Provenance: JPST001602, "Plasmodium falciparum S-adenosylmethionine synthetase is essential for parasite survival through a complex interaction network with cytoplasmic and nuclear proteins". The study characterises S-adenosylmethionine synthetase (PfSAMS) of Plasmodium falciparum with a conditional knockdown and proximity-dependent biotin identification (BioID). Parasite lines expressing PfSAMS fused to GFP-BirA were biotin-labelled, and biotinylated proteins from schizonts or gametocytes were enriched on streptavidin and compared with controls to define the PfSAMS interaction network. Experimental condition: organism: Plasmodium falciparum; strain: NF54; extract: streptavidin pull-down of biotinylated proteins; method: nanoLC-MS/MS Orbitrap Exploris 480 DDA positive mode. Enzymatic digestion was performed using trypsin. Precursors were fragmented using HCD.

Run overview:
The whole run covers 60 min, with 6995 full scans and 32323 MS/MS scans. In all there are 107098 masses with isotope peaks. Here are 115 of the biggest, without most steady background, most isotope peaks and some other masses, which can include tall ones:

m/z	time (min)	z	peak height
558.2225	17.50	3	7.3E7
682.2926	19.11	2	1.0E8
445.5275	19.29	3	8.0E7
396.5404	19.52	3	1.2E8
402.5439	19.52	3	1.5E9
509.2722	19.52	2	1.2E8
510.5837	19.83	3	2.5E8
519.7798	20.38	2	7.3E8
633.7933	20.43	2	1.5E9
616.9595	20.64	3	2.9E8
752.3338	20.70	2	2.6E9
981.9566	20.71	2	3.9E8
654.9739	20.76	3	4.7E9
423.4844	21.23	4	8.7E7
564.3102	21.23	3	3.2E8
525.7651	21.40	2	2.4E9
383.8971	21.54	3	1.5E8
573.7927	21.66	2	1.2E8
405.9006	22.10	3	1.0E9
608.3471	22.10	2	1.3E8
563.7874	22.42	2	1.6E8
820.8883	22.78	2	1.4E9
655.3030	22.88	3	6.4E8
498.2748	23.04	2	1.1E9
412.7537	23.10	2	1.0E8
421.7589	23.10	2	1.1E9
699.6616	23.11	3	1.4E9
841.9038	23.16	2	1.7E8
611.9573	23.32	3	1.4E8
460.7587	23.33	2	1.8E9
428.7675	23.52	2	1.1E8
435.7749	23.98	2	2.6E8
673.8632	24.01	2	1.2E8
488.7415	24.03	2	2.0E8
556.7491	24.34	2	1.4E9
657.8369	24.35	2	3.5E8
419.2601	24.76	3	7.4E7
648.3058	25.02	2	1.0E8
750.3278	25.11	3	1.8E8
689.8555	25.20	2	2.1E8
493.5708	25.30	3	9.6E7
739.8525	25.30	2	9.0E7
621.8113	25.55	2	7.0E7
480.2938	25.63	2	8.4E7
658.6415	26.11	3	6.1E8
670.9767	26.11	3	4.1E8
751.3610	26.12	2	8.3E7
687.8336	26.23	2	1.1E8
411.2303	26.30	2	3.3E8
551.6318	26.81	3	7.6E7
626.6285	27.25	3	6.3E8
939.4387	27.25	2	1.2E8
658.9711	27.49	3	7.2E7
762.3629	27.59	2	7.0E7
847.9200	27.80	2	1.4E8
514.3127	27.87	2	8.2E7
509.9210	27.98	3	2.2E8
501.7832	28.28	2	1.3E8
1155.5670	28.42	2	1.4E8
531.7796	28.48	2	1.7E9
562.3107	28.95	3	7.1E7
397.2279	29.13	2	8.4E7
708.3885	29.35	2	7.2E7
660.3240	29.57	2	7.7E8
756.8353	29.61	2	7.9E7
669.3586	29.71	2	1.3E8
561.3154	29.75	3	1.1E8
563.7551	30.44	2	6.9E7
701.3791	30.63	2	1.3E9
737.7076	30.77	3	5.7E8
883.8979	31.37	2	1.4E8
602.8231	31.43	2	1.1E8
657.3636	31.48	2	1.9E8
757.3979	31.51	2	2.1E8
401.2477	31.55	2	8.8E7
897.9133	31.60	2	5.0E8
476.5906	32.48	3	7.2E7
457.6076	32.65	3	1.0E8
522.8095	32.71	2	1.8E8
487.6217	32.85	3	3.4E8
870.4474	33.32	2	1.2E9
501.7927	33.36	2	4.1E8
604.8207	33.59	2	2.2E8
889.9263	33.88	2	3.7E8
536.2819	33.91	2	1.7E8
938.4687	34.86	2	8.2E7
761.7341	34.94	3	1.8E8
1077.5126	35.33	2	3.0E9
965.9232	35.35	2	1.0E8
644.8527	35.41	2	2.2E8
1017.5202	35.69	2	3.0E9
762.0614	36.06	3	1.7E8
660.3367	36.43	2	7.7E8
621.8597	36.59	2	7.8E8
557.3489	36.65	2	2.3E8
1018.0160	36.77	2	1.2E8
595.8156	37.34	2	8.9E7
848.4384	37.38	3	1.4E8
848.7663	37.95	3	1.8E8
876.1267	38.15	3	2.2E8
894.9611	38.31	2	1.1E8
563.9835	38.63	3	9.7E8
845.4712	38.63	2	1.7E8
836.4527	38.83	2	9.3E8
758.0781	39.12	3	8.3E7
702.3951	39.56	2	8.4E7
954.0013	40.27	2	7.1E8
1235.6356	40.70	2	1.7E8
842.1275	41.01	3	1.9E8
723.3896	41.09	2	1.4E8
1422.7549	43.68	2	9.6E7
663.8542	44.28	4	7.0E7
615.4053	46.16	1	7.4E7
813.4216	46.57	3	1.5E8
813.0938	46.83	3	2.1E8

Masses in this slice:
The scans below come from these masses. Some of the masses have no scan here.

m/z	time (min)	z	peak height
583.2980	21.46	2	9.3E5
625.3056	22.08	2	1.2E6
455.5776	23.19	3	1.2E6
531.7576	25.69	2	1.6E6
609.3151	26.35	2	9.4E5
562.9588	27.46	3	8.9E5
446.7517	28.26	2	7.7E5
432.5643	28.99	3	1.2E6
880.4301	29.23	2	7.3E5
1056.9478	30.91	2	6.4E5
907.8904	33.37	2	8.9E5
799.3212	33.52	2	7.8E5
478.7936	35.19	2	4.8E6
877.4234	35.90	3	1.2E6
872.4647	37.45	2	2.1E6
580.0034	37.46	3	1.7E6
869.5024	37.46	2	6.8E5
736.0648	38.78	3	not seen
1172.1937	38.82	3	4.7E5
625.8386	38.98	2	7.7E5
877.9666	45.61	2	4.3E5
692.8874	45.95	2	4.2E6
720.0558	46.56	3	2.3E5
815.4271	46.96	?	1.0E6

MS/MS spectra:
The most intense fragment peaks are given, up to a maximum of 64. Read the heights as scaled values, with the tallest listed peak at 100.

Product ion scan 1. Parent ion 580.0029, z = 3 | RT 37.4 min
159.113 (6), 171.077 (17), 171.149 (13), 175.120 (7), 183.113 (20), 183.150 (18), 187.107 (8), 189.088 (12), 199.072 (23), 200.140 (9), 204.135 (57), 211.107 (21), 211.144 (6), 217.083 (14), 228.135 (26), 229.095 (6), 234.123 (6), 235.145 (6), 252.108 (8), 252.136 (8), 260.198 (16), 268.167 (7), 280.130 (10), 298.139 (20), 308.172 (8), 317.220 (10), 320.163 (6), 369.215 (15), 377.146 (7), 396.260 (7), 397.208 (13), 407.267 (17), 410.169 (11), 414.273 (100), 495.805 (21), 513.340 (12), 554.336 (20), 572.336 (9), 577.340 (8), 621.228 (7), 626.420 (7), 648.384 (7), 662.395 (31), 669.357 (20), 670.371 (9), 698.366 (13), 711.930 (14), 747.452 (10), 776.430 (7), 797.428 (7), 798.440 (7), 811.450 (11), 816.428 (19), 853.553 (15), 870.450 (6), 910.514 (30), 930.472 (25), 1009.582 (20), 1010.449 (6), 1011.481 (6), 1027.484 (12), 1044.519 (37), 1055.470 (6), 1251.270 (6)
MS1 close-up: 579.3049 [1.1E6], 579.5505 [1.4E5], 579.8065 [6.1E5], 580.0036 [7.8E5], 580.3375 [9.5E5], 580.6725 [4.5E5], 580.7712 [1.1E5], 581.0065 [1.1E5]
Marked peaks: y2 +GK 204.135; y3 +I 317.220; y3++ 159.113; y4 +P 414.273; y5 +V 513.340; y6 +L 626.420; y8 +NL 853.553; y9++ +H 495.805; y12++ +YGL 662.395; y13++ +V 711.930; b2 +ES 217.083; y2-NH3 187.107; y4-H2O 396.260; b2-H2O 199.072; b3-H2O 298.139; b4-H2O 397.208; a2 189.088; int. PIG 268.167; int. GLH 308.172; int. VYG 320.163
Best match: ESVVYGLHNLLVPIGK
Conf.: 99%
Next best: none close
Probable second peptide in the scan: INNFDFFLK, 2+, precursor 579.30. Ions: b2 228.135; y2 260.198; y3 407.267; y4 554.336; y6 816.428; y7 930.472; y8 1044.519

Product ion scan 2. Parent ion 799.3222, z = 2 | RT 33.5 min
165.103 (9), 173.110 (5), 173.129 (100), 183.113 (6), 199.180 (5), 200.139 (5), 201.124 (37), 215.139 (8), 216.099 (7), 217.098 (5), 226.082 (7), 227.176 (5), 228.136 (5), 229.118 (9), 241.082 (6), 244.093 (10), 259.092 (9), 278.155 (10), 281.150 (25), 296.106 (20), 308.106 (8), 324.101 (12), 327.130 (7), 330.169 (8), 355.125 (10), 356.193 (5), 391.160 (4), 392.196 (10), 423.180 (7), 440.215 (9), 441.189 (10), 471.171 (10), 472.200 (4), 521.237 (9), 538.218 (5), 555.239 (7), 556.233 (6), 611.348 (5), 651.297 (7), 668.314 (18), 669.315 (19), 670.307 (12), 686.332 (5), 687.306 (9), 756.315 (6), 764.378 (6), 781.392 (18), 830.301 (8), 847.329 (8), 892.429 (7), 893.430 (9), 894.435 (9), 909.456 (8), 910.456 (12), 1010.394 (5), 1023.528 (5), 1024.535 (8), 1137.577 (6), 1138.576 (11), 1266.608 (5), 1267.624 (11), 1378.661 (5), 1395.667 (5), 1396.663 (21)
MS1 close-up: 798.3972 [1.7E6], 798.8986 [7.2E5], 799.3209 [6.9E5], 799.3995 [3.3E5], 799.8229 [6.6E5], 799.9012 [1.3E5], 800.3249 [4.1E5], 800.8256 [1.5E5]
Marked peaks: y2 +YV 281.150; y3 +C[+57.0215] 441.189; b2 +LD 229.118; b3 +T 330.169; b6 +NNE 687.306; b7 +C[+57.0215] 847.329; b8 +Y 1010.394; b7-NH3 830.301; a2 201.124
Best match: LDTNNEC[+57.0215]YFC[+57.0215]YV
Conf.: 99%
Next best: none close

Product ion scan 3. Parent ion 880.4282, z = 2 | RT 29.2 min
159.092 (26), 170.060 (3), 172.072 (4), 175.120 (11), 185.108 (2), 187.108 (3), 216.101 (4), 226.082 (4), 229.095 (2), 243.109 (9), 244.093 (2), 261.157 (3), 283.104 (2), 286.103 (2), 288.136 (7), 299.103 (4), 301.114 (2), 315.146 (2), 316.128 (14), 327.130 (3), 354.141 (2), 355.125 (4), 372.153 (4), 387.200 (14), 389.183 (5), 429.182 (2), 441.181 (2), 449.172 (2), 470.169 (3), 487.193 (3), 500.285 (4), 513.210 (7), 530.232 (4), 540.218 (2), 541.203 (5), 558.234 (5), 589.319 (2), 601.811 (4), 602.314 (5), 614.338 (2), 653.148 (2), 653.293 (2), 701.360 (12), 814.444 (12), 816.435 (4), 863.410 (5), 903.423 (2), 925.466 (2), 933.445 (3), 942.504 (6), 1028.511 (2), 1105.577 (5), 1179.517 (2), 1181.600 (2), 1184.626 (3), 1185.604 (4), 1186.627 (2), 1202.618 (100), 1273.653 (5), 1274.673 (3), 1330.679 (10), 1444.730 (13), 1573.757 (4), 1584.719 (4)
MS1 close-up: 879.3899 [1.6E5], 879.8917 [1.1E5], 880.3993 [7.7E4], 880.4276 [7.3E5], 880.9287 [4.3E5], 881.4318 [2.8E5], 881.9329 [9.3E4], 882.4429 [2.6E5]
Marked peaks: y1 +R 175.120; y3 +PD 387.200; y4 +L 500.285; y5 +N 614.338; y6 +S 701.360; y7 +L 814.444; y8 +Q 942.504; y9 +Y 1105.577; y10 +P 1202.618; y10++ 601.811; y11 +A 1273.653; y12 +G 1330.679; y13 +N 1444.730; y14 +E 1573.757; b2 +WE 316.128; b4 +NG 487.193; b5 +A 558.234; y8-NH3 925.466; y10-H2O 1184.626; y10-NH3 1185.604; b4-NH3 470.169; b5-H2O 540.218; b5-NH3 541.203; a2 288.136; int. NG 172.072; int. EN-H2O 226.082; int. NGA 243.109; int. EN 244.093; int. ENG-H2O 283.104; int. ENG 301.114; int. ENGA 372.153; int. PYQ 389.183; imm. W 159.092; y10++ iso1 602.314
Best match: WENGAPYQLSNLPDR
Conf.: 99%
Next best: none close

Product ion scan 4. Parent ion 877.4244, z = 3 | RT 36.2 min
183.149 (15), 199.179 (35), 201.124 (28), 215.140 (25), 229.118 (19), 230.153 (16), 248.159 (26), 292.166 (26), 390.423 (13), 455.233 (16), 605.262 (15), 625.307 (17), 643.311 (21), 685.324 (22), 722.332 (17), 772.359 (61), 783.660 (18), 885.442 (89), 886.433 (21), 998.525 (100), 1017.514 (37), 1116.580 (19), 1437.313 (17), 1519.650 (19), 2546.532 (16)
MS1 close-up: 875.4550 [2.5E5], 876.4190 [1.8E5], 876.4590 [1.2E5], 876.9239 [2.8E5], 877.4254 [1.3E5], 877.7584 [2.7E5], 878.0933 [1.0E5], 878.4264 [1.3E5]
Marked peaks: y2 +TK 248.159; y5 +TMY 643.311; y6 +E 772.359; y7 +I 885.442; y8 +I 998.525; b2 +YK 292.166; b3 +Y 455.233; b12 1519.650; y2-H2O 230.153; y5-H2O 625.307
Best match: YKYPSTC[+57.0215]LYNDNIIIETMYTK
Conf.: 90%
Next best: none close

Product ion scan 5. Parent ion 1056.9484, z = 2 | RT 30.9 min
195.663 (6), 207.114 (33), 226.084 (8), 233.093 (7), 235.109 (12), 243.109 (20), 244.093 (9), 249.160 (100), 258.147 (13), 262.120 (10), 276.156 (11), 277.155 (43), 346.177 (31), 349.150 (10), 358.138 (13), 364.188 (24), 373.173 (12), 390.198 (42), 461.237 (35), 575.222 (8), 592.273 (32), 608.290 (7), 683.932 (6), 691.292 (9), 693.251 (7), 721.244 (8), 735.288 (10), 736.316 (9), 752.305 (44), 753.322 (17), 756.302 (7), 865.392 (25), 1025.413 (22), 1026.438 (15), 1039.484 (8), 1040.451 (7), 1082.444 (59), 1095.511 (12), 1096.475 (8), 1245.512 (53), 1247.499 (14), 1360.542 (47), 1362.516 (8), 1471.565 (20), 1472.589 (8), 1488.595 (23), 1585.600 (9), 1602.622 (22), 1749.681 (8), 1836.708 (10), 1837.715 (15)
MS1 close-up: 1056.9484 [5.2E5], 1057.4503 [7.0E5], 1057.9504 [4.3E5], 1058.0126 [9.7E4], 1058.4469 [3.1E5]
Marked peaks: y2 +EK 276.156; y3 +N 390.198; y4 +A 461.237; y5 +M 592.273; y6 +C[+57.0215] 752.305; y7 +L 865.392; y8 +C[+57.0215] 1025.413; y9 +G 1082.444; y10 +Y 1245.512; y11 +D 1360.542; y12 +Q 1488.595; y13 +N 1602.622; y14 +F 1749.681; y15 +S 1836.708; b2 +YI 277.155; b3 +S 364.188; b15 1837.715; y2-H2O 258.147; y3-NH3 373.173; y6-NH3 735.288; y12-NH3 1471.565; y13-NH3 1585.600; b3-H2O 346.177; b6-NH3 736.316; a2 249.160; int. SF-CO 207.114; int. SF 235.109; int. NQ 243.109; int. QD 244.093; int. FN 262.120; int. SFN 349.150; int. NQD 358.138
Best match: YISFNQDYGC[+57.0215]LC[+57.0215]MANEK
Conf.: 99%
Next best: none close

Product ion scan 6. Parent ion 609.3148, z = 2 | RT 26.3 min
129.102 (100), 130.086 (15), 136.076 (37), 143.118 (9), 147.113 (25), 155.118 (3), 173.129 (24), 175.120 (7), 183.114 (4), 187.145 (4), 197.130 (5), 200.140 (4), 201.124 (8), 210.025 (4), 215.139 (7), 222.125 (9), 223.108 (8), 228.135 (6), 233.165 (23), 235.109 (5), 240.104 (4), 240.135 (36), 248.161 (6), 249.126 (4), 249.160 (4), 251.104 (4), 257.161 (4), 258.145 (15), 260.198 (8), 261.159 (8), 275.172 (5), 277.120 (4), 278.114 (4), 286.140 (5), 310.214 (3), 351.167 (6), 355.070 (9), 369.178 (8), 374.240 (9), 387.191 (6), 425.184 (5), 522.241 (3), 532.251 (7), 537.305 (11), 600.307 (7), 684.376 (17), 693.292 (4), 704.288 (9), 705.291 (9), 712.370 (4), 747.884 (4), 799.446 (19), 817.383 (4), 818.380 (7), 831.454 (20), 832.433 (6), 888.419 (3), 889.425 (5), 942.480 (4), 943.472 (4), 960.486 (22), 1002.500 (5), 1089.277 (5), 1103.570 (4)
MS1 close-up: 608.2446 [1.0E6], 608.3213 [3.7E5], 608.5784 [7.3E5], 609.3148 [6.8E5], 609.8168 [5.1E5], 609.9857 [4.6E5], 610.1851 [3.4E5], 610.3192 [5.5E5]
Marked peaks: y1 +K 147.113; y2 +L 260.198; y3 +N 374.240; y4 +Y 537.305; y5 +F 684.376; y6 +F 831.454; y7 +E 960.486; b2 +EK 258.145; b3 +E 387.191; y1-H2O 129.102; y1-NH3 130.086; y7-H2O 942.480; y7-NH3 943.472; b2-H2O 240.135; b3-H2O 369.178; p-H2O++ 600.307; int. FYN 425.184; imm. Y 136.076
Best match: EKEFFYNLK
Conf.: 99%
Next best: none close

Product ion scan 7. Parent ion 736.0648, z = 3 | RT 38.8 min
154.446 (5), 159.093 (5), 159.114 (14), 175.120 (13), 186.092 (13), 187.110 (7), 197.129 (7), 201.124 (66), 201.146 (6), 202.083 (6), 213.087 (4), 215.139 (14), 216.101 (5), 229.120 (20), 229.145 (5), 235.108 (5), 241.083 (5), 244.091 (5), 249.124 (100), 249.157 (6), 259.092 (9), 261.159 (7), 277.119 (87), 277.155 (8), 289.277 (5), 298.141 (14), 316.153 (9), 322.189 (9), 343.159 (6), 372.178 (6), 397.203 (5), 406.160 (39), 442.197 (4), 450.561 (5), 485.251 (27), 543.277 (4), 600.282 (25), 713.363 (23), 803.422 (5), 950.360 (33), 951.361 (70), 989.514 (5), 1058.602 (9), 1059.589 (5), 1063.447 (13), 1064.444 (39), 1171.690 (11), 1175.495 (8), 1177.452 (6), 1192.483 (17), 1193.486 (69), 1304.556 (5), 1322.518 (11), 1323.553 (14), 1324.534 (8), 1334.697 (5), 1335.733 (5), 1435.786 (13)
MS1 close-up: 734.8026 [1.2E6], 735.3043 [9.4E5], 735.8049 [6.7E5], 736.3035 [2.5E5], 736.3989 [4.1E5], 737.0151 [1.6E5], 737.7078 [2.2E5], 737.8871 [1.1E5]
Marked peaks: no assignments
Best match: unidentified

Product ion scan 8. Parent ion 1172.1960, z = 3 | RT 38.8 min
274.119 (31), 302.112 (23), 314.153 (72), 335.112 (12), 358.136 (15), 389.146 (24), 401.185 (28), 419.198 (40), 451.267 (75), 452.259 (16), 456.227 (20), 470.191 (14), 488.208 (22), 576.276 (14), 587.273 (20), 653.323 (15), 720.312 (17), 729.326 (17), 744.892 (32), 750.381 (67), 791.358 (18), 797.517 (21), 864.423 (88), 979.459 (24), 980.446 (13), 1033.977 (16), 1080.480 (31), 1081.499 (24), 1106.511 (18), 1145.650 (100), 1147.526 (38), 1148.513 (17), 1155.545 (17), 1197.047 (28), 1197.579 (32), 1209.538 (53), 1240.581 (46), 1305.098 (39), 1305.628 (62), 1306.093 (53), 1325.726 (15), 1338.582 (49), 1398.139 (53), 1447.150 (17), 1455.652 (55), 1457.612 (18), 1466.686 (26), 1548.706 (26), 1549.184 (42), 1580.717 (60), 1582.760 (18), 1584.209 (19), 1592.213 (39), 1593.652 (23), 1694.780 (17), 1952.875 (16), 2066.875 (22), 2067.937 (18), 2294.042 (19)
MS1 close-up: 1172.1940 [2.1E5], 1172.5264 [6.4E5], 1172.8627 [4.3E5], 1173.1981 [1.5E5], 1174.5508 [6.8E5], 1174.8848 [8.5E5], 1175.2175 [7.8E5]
Marked peaks: y3 +YLR 451.267; y5 +SD 653.323; y6 +P 750.381; y7 +N 864.423; y8 +D 979.459; y9 +T 1080.480; y10 +E 1209.538; y11 +E 1338.582; y12 +K 1466.686; y13 +N 1580.717; y17++ 1033.977; y19 +NI 2294.042; y19++ 1147.526; y20++ +V 1197.047; y21++ +S 1240.581; y22++ +E 1305.098; y23++ +W 1398.139; y24++ +D 1455.652; y25++ +W 1548.706; y26++ +S 1592.213; b4 419.198; b6 +WD 720.312; y18-H2O++ 1081.499; y24-NH3++ 1447.150; b3-H2O 314.153; b4-H2O 401.185; b5-H2O 587.273; int. SW 274.119; int. WD 302.112; int. SWD 389.146
Best match: MTVSWDWESVNIDEEINKEETDNPSDYLR
Conf.: 99%
Next best: none close

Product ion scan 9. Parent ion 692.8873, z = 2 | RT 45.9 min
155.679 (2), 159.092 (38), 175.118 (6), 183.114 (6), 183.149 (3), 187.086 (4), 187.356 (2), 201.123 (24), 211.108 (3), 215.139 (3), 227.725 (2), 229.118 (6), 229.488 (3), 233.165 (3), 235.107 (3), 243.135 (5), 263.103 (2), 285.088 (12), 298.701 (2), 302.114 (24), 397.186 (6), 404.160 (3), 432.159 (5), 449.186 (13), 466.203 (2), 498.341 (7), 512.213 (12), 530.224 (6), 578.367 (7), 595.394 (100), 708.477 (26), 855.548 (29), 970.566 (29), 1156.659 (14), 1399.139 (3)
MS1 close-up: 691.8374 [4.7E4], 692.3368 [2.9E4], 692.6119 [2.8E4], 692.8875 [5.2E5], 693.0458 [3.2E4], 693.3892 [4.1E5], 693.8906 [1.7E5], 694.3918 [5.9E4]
Marked peaks: y1 +R 175.118; y4 +PII 498.341; y5 +P 595.394; y6 +L 708.477; y7 +F 855.548; y8 +D 970.566; y9 +W 1156.659; b2 +EV 229.118; b4 +WD 530.224; y5-NH3 578.367; b2-H2O 211.108; b3-H2O 397.186; b4-H2O 512.213; a2 201.123; int. DF-CO 235.107; int. DF 263.103; int. WD 302.114; int. WDF 449.186; imm. W 159.092
Best match: EVWDFLPPIIR
Conf.: 99%
Next best: none close

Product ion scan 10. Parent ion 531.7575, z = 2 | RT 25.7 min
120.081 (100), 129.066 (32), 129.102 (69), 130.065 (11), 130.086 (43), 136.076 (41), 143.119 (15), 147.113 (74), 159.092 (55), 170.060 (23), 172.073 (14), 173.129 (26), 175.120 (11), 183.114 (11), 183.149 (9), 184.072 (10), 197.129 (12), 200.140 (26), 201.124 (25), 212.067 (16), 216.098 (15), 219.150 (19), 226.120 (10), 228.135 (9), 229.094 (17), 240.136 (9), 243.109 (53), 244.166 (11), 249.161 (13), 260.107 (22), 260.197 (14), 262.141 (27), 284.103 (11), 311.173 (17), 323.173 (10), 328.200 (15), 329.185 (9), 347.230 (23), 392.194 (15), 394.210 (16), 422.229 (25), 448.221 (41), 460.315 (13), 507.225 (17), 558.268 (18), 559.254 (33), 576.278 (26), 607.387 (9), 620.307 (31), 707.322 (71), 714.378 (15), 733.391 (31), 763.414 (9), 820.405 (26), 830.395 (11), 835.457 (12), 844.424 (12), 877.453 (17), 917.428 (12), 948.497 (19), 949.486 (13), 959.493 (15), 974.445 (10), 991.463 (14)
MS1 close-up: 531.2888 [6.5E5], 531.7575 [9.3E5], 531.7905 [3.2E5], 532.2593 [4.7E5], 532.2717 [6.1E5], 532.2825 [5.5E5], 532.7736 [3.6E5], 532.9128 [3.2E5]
Marked peaks: y1 +K 147.113; y2 +D 262.141; y3 +W 448.221; y4 +Q 576.278; y5 +M 707.322; y6 +L 820.405; y8 +GN 991.463; b2 +AG 129.066; b3 +N 243.109; y1-H2O 129.102; y1-NH3 130.086; y4-H2O 558.268; y4-NH3 559.254; y7-NH3 917.428; y8-NH3 974.445; imm. W 159.092
Best match: AGNLMQWDK
Conf.: 99%
Next best: none close

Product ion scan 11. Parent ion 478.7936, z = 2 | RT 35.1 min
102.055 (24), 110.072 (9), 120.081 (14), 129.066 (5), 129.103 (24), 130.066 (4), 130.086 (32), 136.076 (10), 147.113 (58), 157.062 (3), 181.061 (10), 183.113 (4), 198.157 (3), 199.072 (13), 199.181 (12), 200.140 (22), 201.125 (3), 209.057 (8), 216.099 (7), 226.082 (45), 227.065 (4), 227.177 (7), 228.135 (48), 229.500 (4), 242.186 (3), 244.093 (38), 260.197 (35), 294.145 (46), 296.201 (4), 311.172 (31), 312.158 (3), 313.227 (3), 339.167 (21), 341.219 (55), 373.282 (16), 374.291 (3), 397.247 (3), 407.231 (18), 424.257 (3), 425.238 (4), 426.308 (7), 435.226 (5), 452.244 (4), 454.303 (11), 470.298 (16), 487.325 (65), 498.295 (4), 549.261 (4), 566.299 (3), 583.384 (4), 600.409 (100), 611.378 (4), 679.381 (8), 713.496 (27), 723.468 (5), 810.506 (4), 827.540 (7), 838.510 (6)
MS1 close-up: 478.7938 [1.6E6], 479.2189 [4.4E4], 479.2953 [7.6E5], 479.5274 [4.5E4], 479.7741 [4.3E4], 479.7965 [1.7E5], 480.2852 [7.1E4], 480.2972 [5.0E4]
Marked peaks: y1 +K 147.113; y2 +I 260.197; y3 +L 373.282; y4 +N 487.325; y5 +L 600.409; y6 +I 713.496; y7 +N 827.540; b2 +EN 244.093; y1-H2O 129.103; y1-NH3 130.086; y2-H2O 242.186; y4-NH3 470.298; y5-NH3 583.384; y7-NH3 810.506; b2-H2O 226.082; b2-NH3 227.065; b3-H2O 339.167; b5-H2O 566.299; b6-H2O 679.381; a1 102.055; a2 216.099; int. IL-CO 199.181; int. NI-CO 200.140; int. IL 227.177; int. NI 228.135; int. NIL 341.219; int. ILNL 454.303
Best match: ENILNLIK
Conf.: 98%
Next best: none close

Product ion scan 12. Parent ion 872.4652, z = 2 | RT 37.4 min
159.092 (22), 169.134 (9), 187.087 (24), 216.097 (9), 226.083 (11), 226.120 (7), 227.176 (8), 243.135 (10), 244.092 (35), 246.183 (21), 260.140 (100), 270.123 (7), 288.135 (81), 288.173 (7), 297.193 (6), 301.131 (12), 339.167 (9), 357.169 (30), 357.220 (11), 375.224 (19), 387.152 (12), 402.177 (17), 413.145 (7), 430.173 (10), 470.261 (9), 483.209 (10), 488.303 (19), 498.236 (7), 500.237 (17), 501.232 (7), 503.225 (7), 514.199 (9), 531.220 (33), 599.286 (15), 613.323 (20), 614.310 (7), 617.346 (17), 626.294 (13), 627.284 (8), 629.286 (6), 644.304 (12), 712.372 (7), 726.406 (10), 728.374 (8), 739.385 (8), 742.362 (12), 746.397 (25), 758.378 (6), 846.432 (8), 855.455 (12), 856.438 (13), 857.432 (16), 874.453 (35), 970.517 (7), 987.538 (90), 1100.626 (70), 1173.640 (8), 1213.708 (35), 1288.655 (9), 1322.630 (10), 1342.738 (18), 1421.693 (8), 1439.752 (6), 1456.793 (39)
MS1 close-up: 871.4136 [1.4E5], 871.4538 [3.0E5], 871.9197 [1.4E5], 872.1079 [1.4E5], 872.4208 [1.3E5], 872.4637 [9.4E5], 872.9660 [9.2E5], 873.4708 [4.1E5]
Marked peaks: y2 +VK 246.183; y3 +E 375.224; y4 +I 488.303; y5 +E 617.346; y6 +E 746.397; y7 +Q 874.453; y8 +L 987.538; y9 +L 1100.626; y10 +L 1213.708; y11 +E 1342.738; y12 +N 1456.793; b2 +TW 288.135; b3 +N 402.177; b4 +E 531.220; b5 +L 644.304; y6-H2O 728.374; y7-H2O 856.438; y7-NH3 857.432; y8-NH3 970.517; y12-NH3 1439.752; b2-H2O 270.123; b4-NH3 514.199; b5-H2O 626.294; b5-NH3 627.284; b6-H2O 739.385; a2 260.140; a4 503.225; int. NE-CO 216.097; int. NE-H2O 226.083; int. LL 227.176; int. EL 243.135; int. NE 244.092; int. WN 301.131; int. QEE 387.152; int. WNE 430.173; int. NELL 470.261; int. LQEE 500.237; imm. W 159.092
Best match: TWNELLLQEEIEVK
Conf.: 99%
Next best: none close

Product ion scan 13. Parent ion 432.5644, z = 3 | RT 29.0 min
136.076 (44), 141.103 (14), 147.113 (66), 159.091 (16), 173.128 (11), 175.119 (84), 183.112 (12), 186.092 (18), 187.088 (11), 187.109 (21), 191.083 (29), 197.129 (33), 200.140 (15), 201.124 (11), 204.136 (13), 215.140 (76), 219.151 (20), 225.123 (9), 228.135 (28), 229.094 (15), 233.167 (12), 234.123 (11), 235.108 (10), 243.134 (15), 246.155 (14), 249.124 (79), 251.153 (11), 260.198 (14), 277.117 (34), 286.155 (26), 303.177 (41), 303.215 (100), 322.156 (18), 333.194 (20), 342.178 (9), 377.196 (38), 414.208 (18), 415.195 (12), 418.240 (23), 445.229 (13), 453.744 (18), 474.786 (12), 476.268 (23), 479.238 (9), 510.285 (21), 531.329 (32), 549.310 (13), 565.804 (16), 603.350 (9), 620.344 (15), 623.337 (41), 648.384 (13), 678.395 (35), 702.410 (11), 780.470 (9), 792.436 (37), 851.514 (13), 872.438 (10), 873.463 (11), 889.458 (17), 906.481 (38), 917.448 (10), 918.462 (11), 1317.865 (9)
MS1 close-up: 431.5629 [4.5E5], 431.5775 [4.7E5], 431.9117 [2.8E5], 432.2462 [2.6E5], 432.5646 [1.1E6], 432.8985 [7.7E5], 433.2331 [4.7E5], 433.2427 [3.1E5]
Marked peaks: y1 +R 175.119; y2 +K 303.215; y3 +D 418.240; y4 +I 531.329; y5 +F 678.395; y6 +N 792.436; y7 +N 906.481; y7++ 453.744; y8++ +I 510.285; b2 +FE 277.117; y7-NH3 889.458; y7-NH3++ 445.229; y9-H2O++ 565.804; a2 249.124; int. INN 342.178
Best match: FEINNFIDKR
Conf.: 99%
Next best: none close

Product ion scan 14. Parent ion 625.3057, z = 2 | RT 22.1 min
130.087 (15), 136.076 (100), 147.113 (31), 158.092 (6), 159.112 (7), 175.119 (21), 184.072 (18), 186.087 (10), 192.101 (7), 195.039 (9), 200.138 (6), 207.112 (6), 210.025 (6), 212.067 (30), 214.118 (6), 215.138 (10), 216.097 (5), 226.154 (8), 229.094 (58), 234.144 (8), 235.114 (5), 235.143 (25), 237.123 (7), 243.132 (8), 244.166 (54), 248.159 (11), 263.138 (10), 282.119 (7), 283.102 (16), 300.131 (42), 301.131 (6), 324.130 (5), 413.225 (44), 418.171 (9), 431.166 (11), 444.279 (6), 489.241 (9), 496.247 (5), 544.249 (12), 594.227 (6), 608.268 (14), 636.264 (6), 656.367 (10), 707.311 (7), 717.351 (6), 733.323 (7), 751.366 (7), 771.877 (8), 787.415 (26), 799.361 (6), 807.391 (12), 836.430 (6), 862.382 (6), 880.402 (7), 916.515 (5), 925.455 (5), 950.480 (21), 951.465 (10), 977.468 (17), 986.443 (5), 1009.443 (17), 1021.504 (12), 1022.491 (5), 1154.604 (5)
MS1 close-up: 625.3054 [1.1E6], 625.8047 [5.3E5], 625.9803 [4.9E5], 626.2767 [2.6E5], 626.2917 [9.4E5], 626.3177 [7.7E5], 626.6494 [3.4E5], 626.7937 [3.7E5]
Marked peaks: y1 +K 147.113; y2 +P 244.166; y6 656.367; y7 +M 787.415; y8 +Y 950.480; b2 +NN 229.094; b3 +A 300.131; y1-NH3 130.087; y2-H2O 226.154; b2-NH3 212.067; b3-H2O 282.119; b3-NH3 283.102; int. NA-CO 158.092; int. NA 186.087; imm. Y 136.076
Best match: NNAYMNANIPK
Conf.: 99%
Next best: none close

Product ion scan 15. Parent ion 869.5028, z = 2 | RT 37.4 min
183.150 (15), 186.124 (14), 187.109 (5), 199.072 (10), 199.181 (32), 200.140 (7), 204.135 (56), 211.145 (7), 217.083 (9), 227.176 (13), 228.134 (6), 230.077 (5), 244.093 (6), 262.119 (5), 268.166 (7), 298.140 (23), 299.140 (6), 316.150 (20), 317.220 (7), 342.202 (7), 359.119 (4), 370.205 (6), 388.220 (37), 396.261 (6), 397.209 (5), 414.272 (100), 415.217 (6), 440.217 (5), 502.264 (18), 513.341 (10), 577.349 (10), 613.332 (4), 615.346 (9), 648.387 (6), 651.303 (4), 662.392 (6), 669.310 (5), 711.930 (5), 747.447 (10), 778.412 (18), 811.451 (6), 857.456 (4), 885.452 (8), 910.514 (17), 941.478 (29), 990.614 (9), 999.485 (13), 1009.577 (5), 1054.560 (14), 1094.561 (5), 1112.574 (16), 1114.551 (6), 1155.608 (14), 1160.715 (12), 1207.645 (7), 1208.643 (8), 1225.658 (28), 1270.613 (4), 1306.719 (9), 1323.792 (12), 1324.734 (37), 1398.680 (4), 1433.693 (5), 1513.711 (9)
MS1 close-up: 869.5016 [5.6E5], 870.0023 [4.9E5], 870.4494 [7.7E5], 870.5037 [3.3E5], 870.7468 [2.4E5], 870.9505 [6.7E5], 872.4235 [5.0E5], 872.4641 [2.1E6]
Same neutral mass as scan 1, at another charge and at about the same time. Shared peaks include that scan's b2, y2, y3, y4, y5, y12++ and y13++.
Marked peaks: y2 +GK 204.135; y3 +I 317.220; y4 +P 414.272; y5 +V 513.341; y9 990.614; y11 +GL 1160.715; y12 +Y 1323.792; y12++ 662.392; y13++ +V 711.930; b2 +ES 217.083; b3 +V 316.150; b4 +V 415.217; b8 885.452; b9 +N 999.485; b10 +L 1112.574; b11 +L 1225.658; b11++ 613.332; b12 +V 1324.734; y2-H2O 186.124; y2-NH3 187.109; y4-H2O 396.261; b2-H2O 199.072; b3-H2O 298.140; b4-H2O 397.209; b10-H2O 1094.561; b11-H2O 1207.645; b11-NH3 1208.643; b12-H2O 1306.719; a8 857.456; int. PI-CO 183.150; int. NL-CO 200.140; int. PI 211.145; int. NL 228.134; int. PIG 268.166
Best match: ESVVYGLHNLLVPIGK
Conf.: 99%
Next best: none close
Probable second peptide in the scan: LLDNETLYYLNPSGK, 2+, precursor 870.45. Ions: b2 227.176; b3 342.202; y4 388.220; y5 502.264; y6 615.346; y7 778.412; y8 941.478; y9 1054.560; y10 1155.608; y13 1513.711

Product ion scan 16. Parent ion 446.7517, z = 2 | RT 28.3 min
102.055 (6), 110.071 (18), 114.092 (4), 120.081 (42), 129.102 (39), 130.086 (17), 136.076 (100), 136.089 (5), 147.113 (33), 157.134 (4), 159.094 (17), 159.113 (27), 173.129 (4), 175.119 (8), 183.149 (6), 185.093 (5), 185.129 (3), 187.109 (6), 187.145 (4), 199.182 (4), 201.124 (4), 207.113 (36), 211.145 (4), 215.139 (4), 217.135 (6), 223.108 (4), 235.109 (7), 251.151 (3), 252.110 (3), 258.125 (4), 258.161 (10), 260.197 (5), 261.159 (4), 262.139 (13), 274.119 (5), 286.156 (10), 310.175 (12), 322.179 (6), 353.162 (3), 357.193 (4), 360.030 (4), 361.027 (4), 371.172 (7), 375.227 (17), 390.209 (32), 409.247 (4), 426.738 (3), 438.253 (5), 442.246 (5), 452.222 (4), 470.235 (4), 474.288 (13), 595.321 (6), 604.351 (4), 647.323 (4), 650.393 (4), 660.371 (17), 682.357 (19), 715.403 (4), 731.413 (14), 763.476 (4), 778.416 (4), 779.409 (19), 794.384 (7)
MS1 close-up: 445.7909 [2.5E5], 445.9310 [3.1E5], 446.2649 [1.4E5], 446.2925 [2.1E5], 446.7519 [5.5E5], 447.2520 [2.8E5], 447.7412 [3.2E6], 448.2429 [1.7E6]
Marked peaks: y1 +K 147.113; y2 +Y 310.175; y3 +V 409.247; y4 +W 595.321; y5 +S 682.357; y6 +P 779.409; y6++ 390.209; b2 +LP 211.145; y1-H2O 129.102; y1-NH3 130.086; a2 183.149; int. PSW-H2O 353.162; int. PSW 371.172; imm. Y 136.076; imm. W 159.094
Best match: LPSWVYK
Conf.: 99%
Next best: none close

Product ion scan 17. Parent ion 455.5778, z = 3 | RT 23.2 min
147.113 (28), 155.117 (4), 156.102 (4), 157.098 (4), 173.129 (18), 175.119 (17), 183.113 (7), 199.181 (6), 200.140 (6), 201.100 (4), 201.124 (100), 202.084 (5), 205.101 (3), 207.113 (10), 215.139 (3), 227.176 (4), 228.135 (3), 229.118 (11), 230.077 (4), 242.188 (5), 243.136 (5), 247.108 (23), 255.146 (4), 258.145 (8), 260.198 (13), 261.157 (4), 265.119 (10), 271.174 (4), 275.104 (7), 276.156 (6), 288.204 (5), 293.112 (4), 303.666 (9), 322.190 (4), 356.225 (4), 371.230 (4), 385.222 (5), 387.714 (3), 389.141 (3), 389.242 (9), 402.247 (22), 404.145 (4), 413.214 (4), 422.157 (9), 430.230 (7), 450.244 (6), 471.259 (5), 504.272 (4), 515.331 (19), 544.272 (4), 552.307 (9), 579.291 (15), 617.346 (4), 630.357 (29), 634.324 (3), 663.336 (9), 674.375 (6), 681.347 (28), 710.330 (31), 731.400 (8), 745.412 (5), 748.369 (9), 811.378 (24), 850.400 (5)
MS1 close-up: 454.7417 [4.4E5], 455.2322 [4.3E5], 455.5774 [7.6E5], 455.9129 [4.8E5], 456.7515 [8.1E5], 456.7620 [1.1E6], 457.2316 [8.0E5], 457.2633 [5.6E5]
Marked peaks: y1 +R 175.119; y2 +L 288.204; y3 +N 402.247; y4 +I 515.331; y5 +D 630.357; y6 +T 731.400; b2 +LK 242.188; b3 +N 356.225; b4 +D 471.259; b5 +Y 634.324; b7 +TD 850.400; y2-NH3 271.174; y3-NH3 385.222
Best match: LKNDYTDINLR
Conf.: 99%
Next best: none close

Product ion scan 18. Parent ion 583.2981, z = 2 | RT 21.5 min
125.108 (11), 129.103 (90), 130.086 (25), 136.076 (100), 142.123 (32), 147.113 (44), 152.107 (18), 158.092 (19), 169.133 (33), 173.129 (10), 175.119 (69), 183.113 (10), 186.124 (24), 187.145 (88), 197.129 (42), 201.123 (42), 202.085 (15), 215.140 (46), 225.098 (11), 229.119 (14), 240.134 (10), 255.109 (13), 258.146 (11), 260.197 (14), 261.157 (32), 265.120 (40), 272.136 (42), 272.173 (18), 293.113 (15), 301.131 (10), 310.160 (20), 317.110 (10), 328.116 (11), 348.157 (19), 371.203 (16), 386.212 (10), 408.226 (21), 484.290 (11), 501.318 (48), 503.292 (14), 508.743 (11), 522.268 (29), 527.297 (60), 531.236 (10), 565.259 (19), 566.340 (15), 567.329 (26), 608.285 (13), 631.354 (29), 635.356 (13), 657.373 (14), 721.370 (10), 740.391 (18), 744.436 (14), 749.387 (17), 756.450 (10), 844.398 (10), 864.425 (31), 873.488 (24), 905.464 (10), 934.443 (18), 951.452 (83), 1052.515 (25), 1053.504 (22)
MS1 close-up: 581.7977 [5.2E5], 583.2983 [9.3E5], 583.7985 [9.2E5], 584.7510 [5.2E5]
Marked peaks: y1 +K 147.113; y2 +N 261.157; y3 +F 408.226; y4 +N 522.268; y5 +I 635.356; y6 +N 749.387; y7 +D 864.425; y8 +S 951.452; y9 +T 1052.515; b2 +LT 215.140; b5 +SDN 531.236; y1-H2O 129.103; y1-NH3 130.086; y8-NH3 934.443; b2-H2O 197.129; a2 187.145; int. SDN 317.110
Best match: LTSDNINFNK
Conf.: 99%
Next best: none close

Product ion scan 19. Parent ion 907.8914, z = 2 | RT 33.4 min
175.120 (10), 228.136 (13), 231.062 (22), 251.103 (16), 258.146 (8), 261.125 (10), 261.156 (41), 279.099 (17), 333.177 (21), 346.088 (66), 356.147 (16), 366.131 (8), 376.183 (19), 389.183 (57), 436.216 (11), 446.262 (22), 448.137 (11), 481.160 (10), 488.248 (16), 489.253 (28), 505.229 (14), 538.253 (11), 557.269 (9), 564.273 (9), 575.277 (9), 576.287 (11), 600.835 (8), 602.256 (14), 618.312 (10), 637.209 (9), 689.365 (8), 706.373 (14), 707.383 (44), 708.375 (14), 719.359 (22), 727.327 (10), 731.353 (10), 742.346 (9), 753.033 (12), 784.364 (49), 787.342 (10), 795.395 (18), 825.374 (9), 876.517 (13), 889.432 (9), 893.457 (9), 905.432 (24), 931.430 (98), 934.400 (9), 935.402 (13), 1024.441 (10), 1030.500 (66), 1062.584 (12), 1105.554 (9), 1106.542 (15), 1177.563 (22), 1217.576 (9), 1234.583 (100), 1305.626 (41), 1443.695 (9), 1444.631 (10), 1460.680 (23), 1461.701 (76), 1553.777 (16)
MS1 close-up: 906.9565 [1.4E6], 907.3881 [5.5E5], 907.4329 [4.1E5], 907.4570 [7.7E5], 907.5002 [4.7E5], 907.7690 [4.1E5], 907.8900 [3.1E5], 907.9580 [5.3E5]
Marked peaks: no assignments
Best match: unknown
Some peaks fit a peptide that may have been co-isolated: YDSVHGQFPC[+57.0215]EVTHADGFLLIGEK, 3+, precursor 907.10. Ions: b2 279.099; y3 333.177; b3 366.131; y4 446.262; b5 602.256; b7 787.342; y8 876.517; b8 934.400; y10 1062.584

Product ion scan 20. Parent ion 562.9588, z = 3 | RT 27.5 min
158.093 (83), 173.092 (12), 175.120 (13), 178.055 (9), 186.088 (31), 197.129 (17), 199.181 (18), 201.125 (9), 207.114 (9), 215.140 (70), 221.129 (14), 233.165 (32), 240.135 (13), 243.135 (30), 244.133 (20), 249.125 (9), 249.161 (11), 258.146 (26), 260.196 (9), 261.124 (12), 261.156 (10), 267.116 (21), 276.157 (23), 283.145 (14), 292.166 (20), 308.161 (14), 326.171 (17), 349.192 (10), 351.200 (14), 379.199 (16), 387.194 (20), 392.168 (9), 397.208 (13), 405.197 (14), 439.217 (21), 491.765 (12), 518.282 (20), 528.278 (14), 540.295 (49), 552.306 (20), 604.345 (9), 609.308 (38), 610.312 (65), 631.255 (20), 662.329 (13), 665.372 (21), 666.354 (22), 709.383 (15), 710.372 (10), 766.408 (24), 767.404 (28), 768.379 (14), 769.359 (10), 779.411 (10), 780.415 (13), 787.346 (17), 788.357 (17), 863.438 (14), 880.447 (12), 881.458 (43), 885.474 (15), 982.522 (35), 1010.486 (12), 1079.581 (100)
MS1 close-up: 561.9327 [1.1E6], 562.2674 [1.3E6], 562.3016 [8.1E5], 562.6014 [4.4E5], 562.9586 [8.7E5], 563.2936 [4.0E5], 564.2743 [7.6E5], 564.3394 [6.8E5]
Marked peaks: y2 +EK 276.157; y3 +Y 439.217; y4 +I 552.306; y7 +GYI 885.474; y8 +P 982.522; y8++ 491.765; y9 +P 1079.581; y9++ 540.295; y10++ +K 604.345; b2 +NA 186.088; y2-H2O 258.146; a2 158.093
Best match: NAMYKPPGYIIYEK
Conf.: 99%
Next best: none close
Probable second peptide in the scan: KDEEEVGMTFIEEK, 3+, precursor 561.93. Ions: y3 405.197; y4 518.282; b5 631.255; b7 787.346

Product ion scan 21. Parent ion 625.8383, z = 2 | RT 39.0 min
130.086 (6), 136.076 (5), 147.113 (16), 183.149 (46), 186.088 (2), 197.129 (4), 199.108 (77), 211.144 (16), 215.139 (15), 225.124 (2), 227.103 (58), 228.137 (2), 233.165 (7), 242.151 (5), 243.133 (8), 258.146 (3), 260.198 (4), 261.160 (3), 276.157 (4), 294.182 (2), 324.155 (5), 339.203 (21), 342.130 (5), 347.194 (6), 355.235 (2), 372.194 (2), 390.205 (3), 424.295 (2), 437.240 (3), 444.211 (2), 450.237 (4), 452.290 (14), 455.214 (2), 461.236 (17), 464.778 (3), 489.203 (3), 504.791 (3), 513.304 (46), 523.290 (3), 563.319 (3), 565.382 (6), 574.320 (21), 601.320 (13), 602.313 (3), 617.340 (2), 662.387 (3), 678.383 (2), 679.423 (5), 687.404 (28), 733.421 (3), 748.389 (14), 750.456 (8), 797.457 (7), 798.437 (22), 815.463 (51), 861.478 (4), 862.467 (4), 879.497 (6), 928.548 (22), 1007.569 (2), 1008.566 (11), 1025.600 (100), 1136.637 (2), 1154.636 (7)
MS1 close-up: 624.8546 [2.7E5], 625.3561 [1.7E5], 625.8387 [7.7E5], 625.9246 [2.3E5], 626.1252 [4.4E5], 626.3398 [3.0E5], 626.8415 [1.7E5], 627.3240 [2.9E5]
Marked peaks: y1 +K 147.113; y2 +I 260.198; y5 +PED 601.320; y6 +F 748.389; y7 +I 861.478; b2 +EL 243.133; b3 +F 390.205; y1-NH3 130.086; b2-H2O 225.124; b3-H2O 372.194; a2 215.139
Best match: ELFIFPEDIK
Conf.: 90%
Next best: none close

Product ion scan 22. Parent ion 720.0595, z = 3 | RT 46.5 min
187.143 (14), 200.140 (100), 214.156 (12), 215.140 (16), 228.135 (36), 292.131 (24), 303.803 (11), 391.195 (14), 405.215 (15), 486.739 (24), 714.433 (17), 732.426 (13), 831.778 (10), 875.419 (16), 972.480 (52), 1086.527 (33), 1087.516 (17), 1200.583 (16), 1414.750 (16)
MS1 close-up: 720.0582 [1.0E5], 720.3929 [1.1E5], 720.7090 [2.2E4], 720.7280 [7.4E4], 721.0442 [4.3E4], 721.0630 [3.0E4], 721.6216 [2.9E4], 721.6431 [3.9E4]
Marked peaks: y7 875.419; y8 +P 972.480; y8++ 486.739; y9 +N 1086.527; b2 +NI 228.135; b3 +Y 391.195; a2 200.140; int. IT-CO 187.143; int. IT 215.140; int. YQ 292.131; int. IYQ 405.215
Best match: NIYQIITLINPSLFDEHK
Conf.: 90%
Next best: none close

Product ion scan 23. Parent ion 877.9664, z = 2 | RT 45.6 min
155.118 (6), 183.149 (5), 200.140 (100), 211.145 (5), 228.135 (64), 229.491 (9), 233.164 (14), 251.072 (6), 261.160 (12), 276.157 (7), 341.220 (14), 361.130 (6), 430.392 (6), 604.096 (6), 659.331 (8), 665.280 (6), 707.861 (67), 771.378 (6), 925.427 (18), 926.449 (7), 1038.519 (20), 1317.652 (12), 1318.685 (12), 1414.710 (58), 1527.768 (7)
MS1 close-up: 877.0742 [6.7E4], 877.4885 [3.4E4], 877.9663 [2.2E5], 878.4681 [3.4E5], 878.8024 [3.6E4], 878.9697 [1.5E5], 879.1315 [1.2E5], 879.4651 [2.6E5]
Marked peaks: y2 +EK 276.157; y10 1317.652; y10++ 659.331; y11 +P 1414.710; y11++ 707.861; b2 +NI 228.135; b3 +L 341.220; a2 200.140; int. LP-CO 183.149; int. LP 211.145; int. FL-CO 233.164; int. FL 261.160; int. PPYC[+57.0215]F 665.280
Best match: NILPPYC[+57.0215]FFLLTEK
Conf.: 85%
Next best: none close

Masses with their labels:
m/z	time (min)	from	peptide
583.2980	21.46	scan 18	LTSDNINFNK
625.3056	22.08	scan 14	NNAYMNANIPK
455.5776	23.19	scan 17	LKNDYTDINLR
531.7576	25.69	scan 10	AGNLMQWDK
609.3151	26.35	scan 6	EKEFFYNLK
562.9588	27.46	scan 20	NAMYKPPGYIIYEK
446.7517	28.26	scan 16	LPSWVYK
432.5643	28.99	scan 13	FEINNFIDKR
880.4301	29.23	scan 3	WENGAPYQLSNLPDR
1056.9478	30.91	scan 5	YISFNQDYGC[+57.0215]LC[+57.0215]MANEK
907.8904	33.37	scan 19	unlabelled
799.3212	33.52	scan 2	LDTNNEC[+57.0215]YFC[+57.0215]YV
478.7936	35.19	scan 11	ENILNLIK
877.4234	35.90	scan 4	YKYPSTC[+57.0215]LYNDNIIIETMYTK
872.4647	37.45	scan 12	TWNELLLQEEIEVK
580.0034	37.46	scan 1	ESVVYGLHNLLVPIGK
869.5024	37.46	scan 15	ESVVYGLHNLLVPIGK
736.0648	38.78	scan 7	unlabelled
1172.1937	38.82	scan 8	MTVSWDWESVNIDEEINKEETDNPSDYLR
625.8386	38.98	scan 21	ELFIFPEDIK
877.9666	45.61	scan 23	NILPPYC[+57.0215]FFLLTEK
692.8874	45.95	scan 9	EVWDFLPPIIR
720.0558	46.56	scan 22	NIYQIITLINPSLFDEHK
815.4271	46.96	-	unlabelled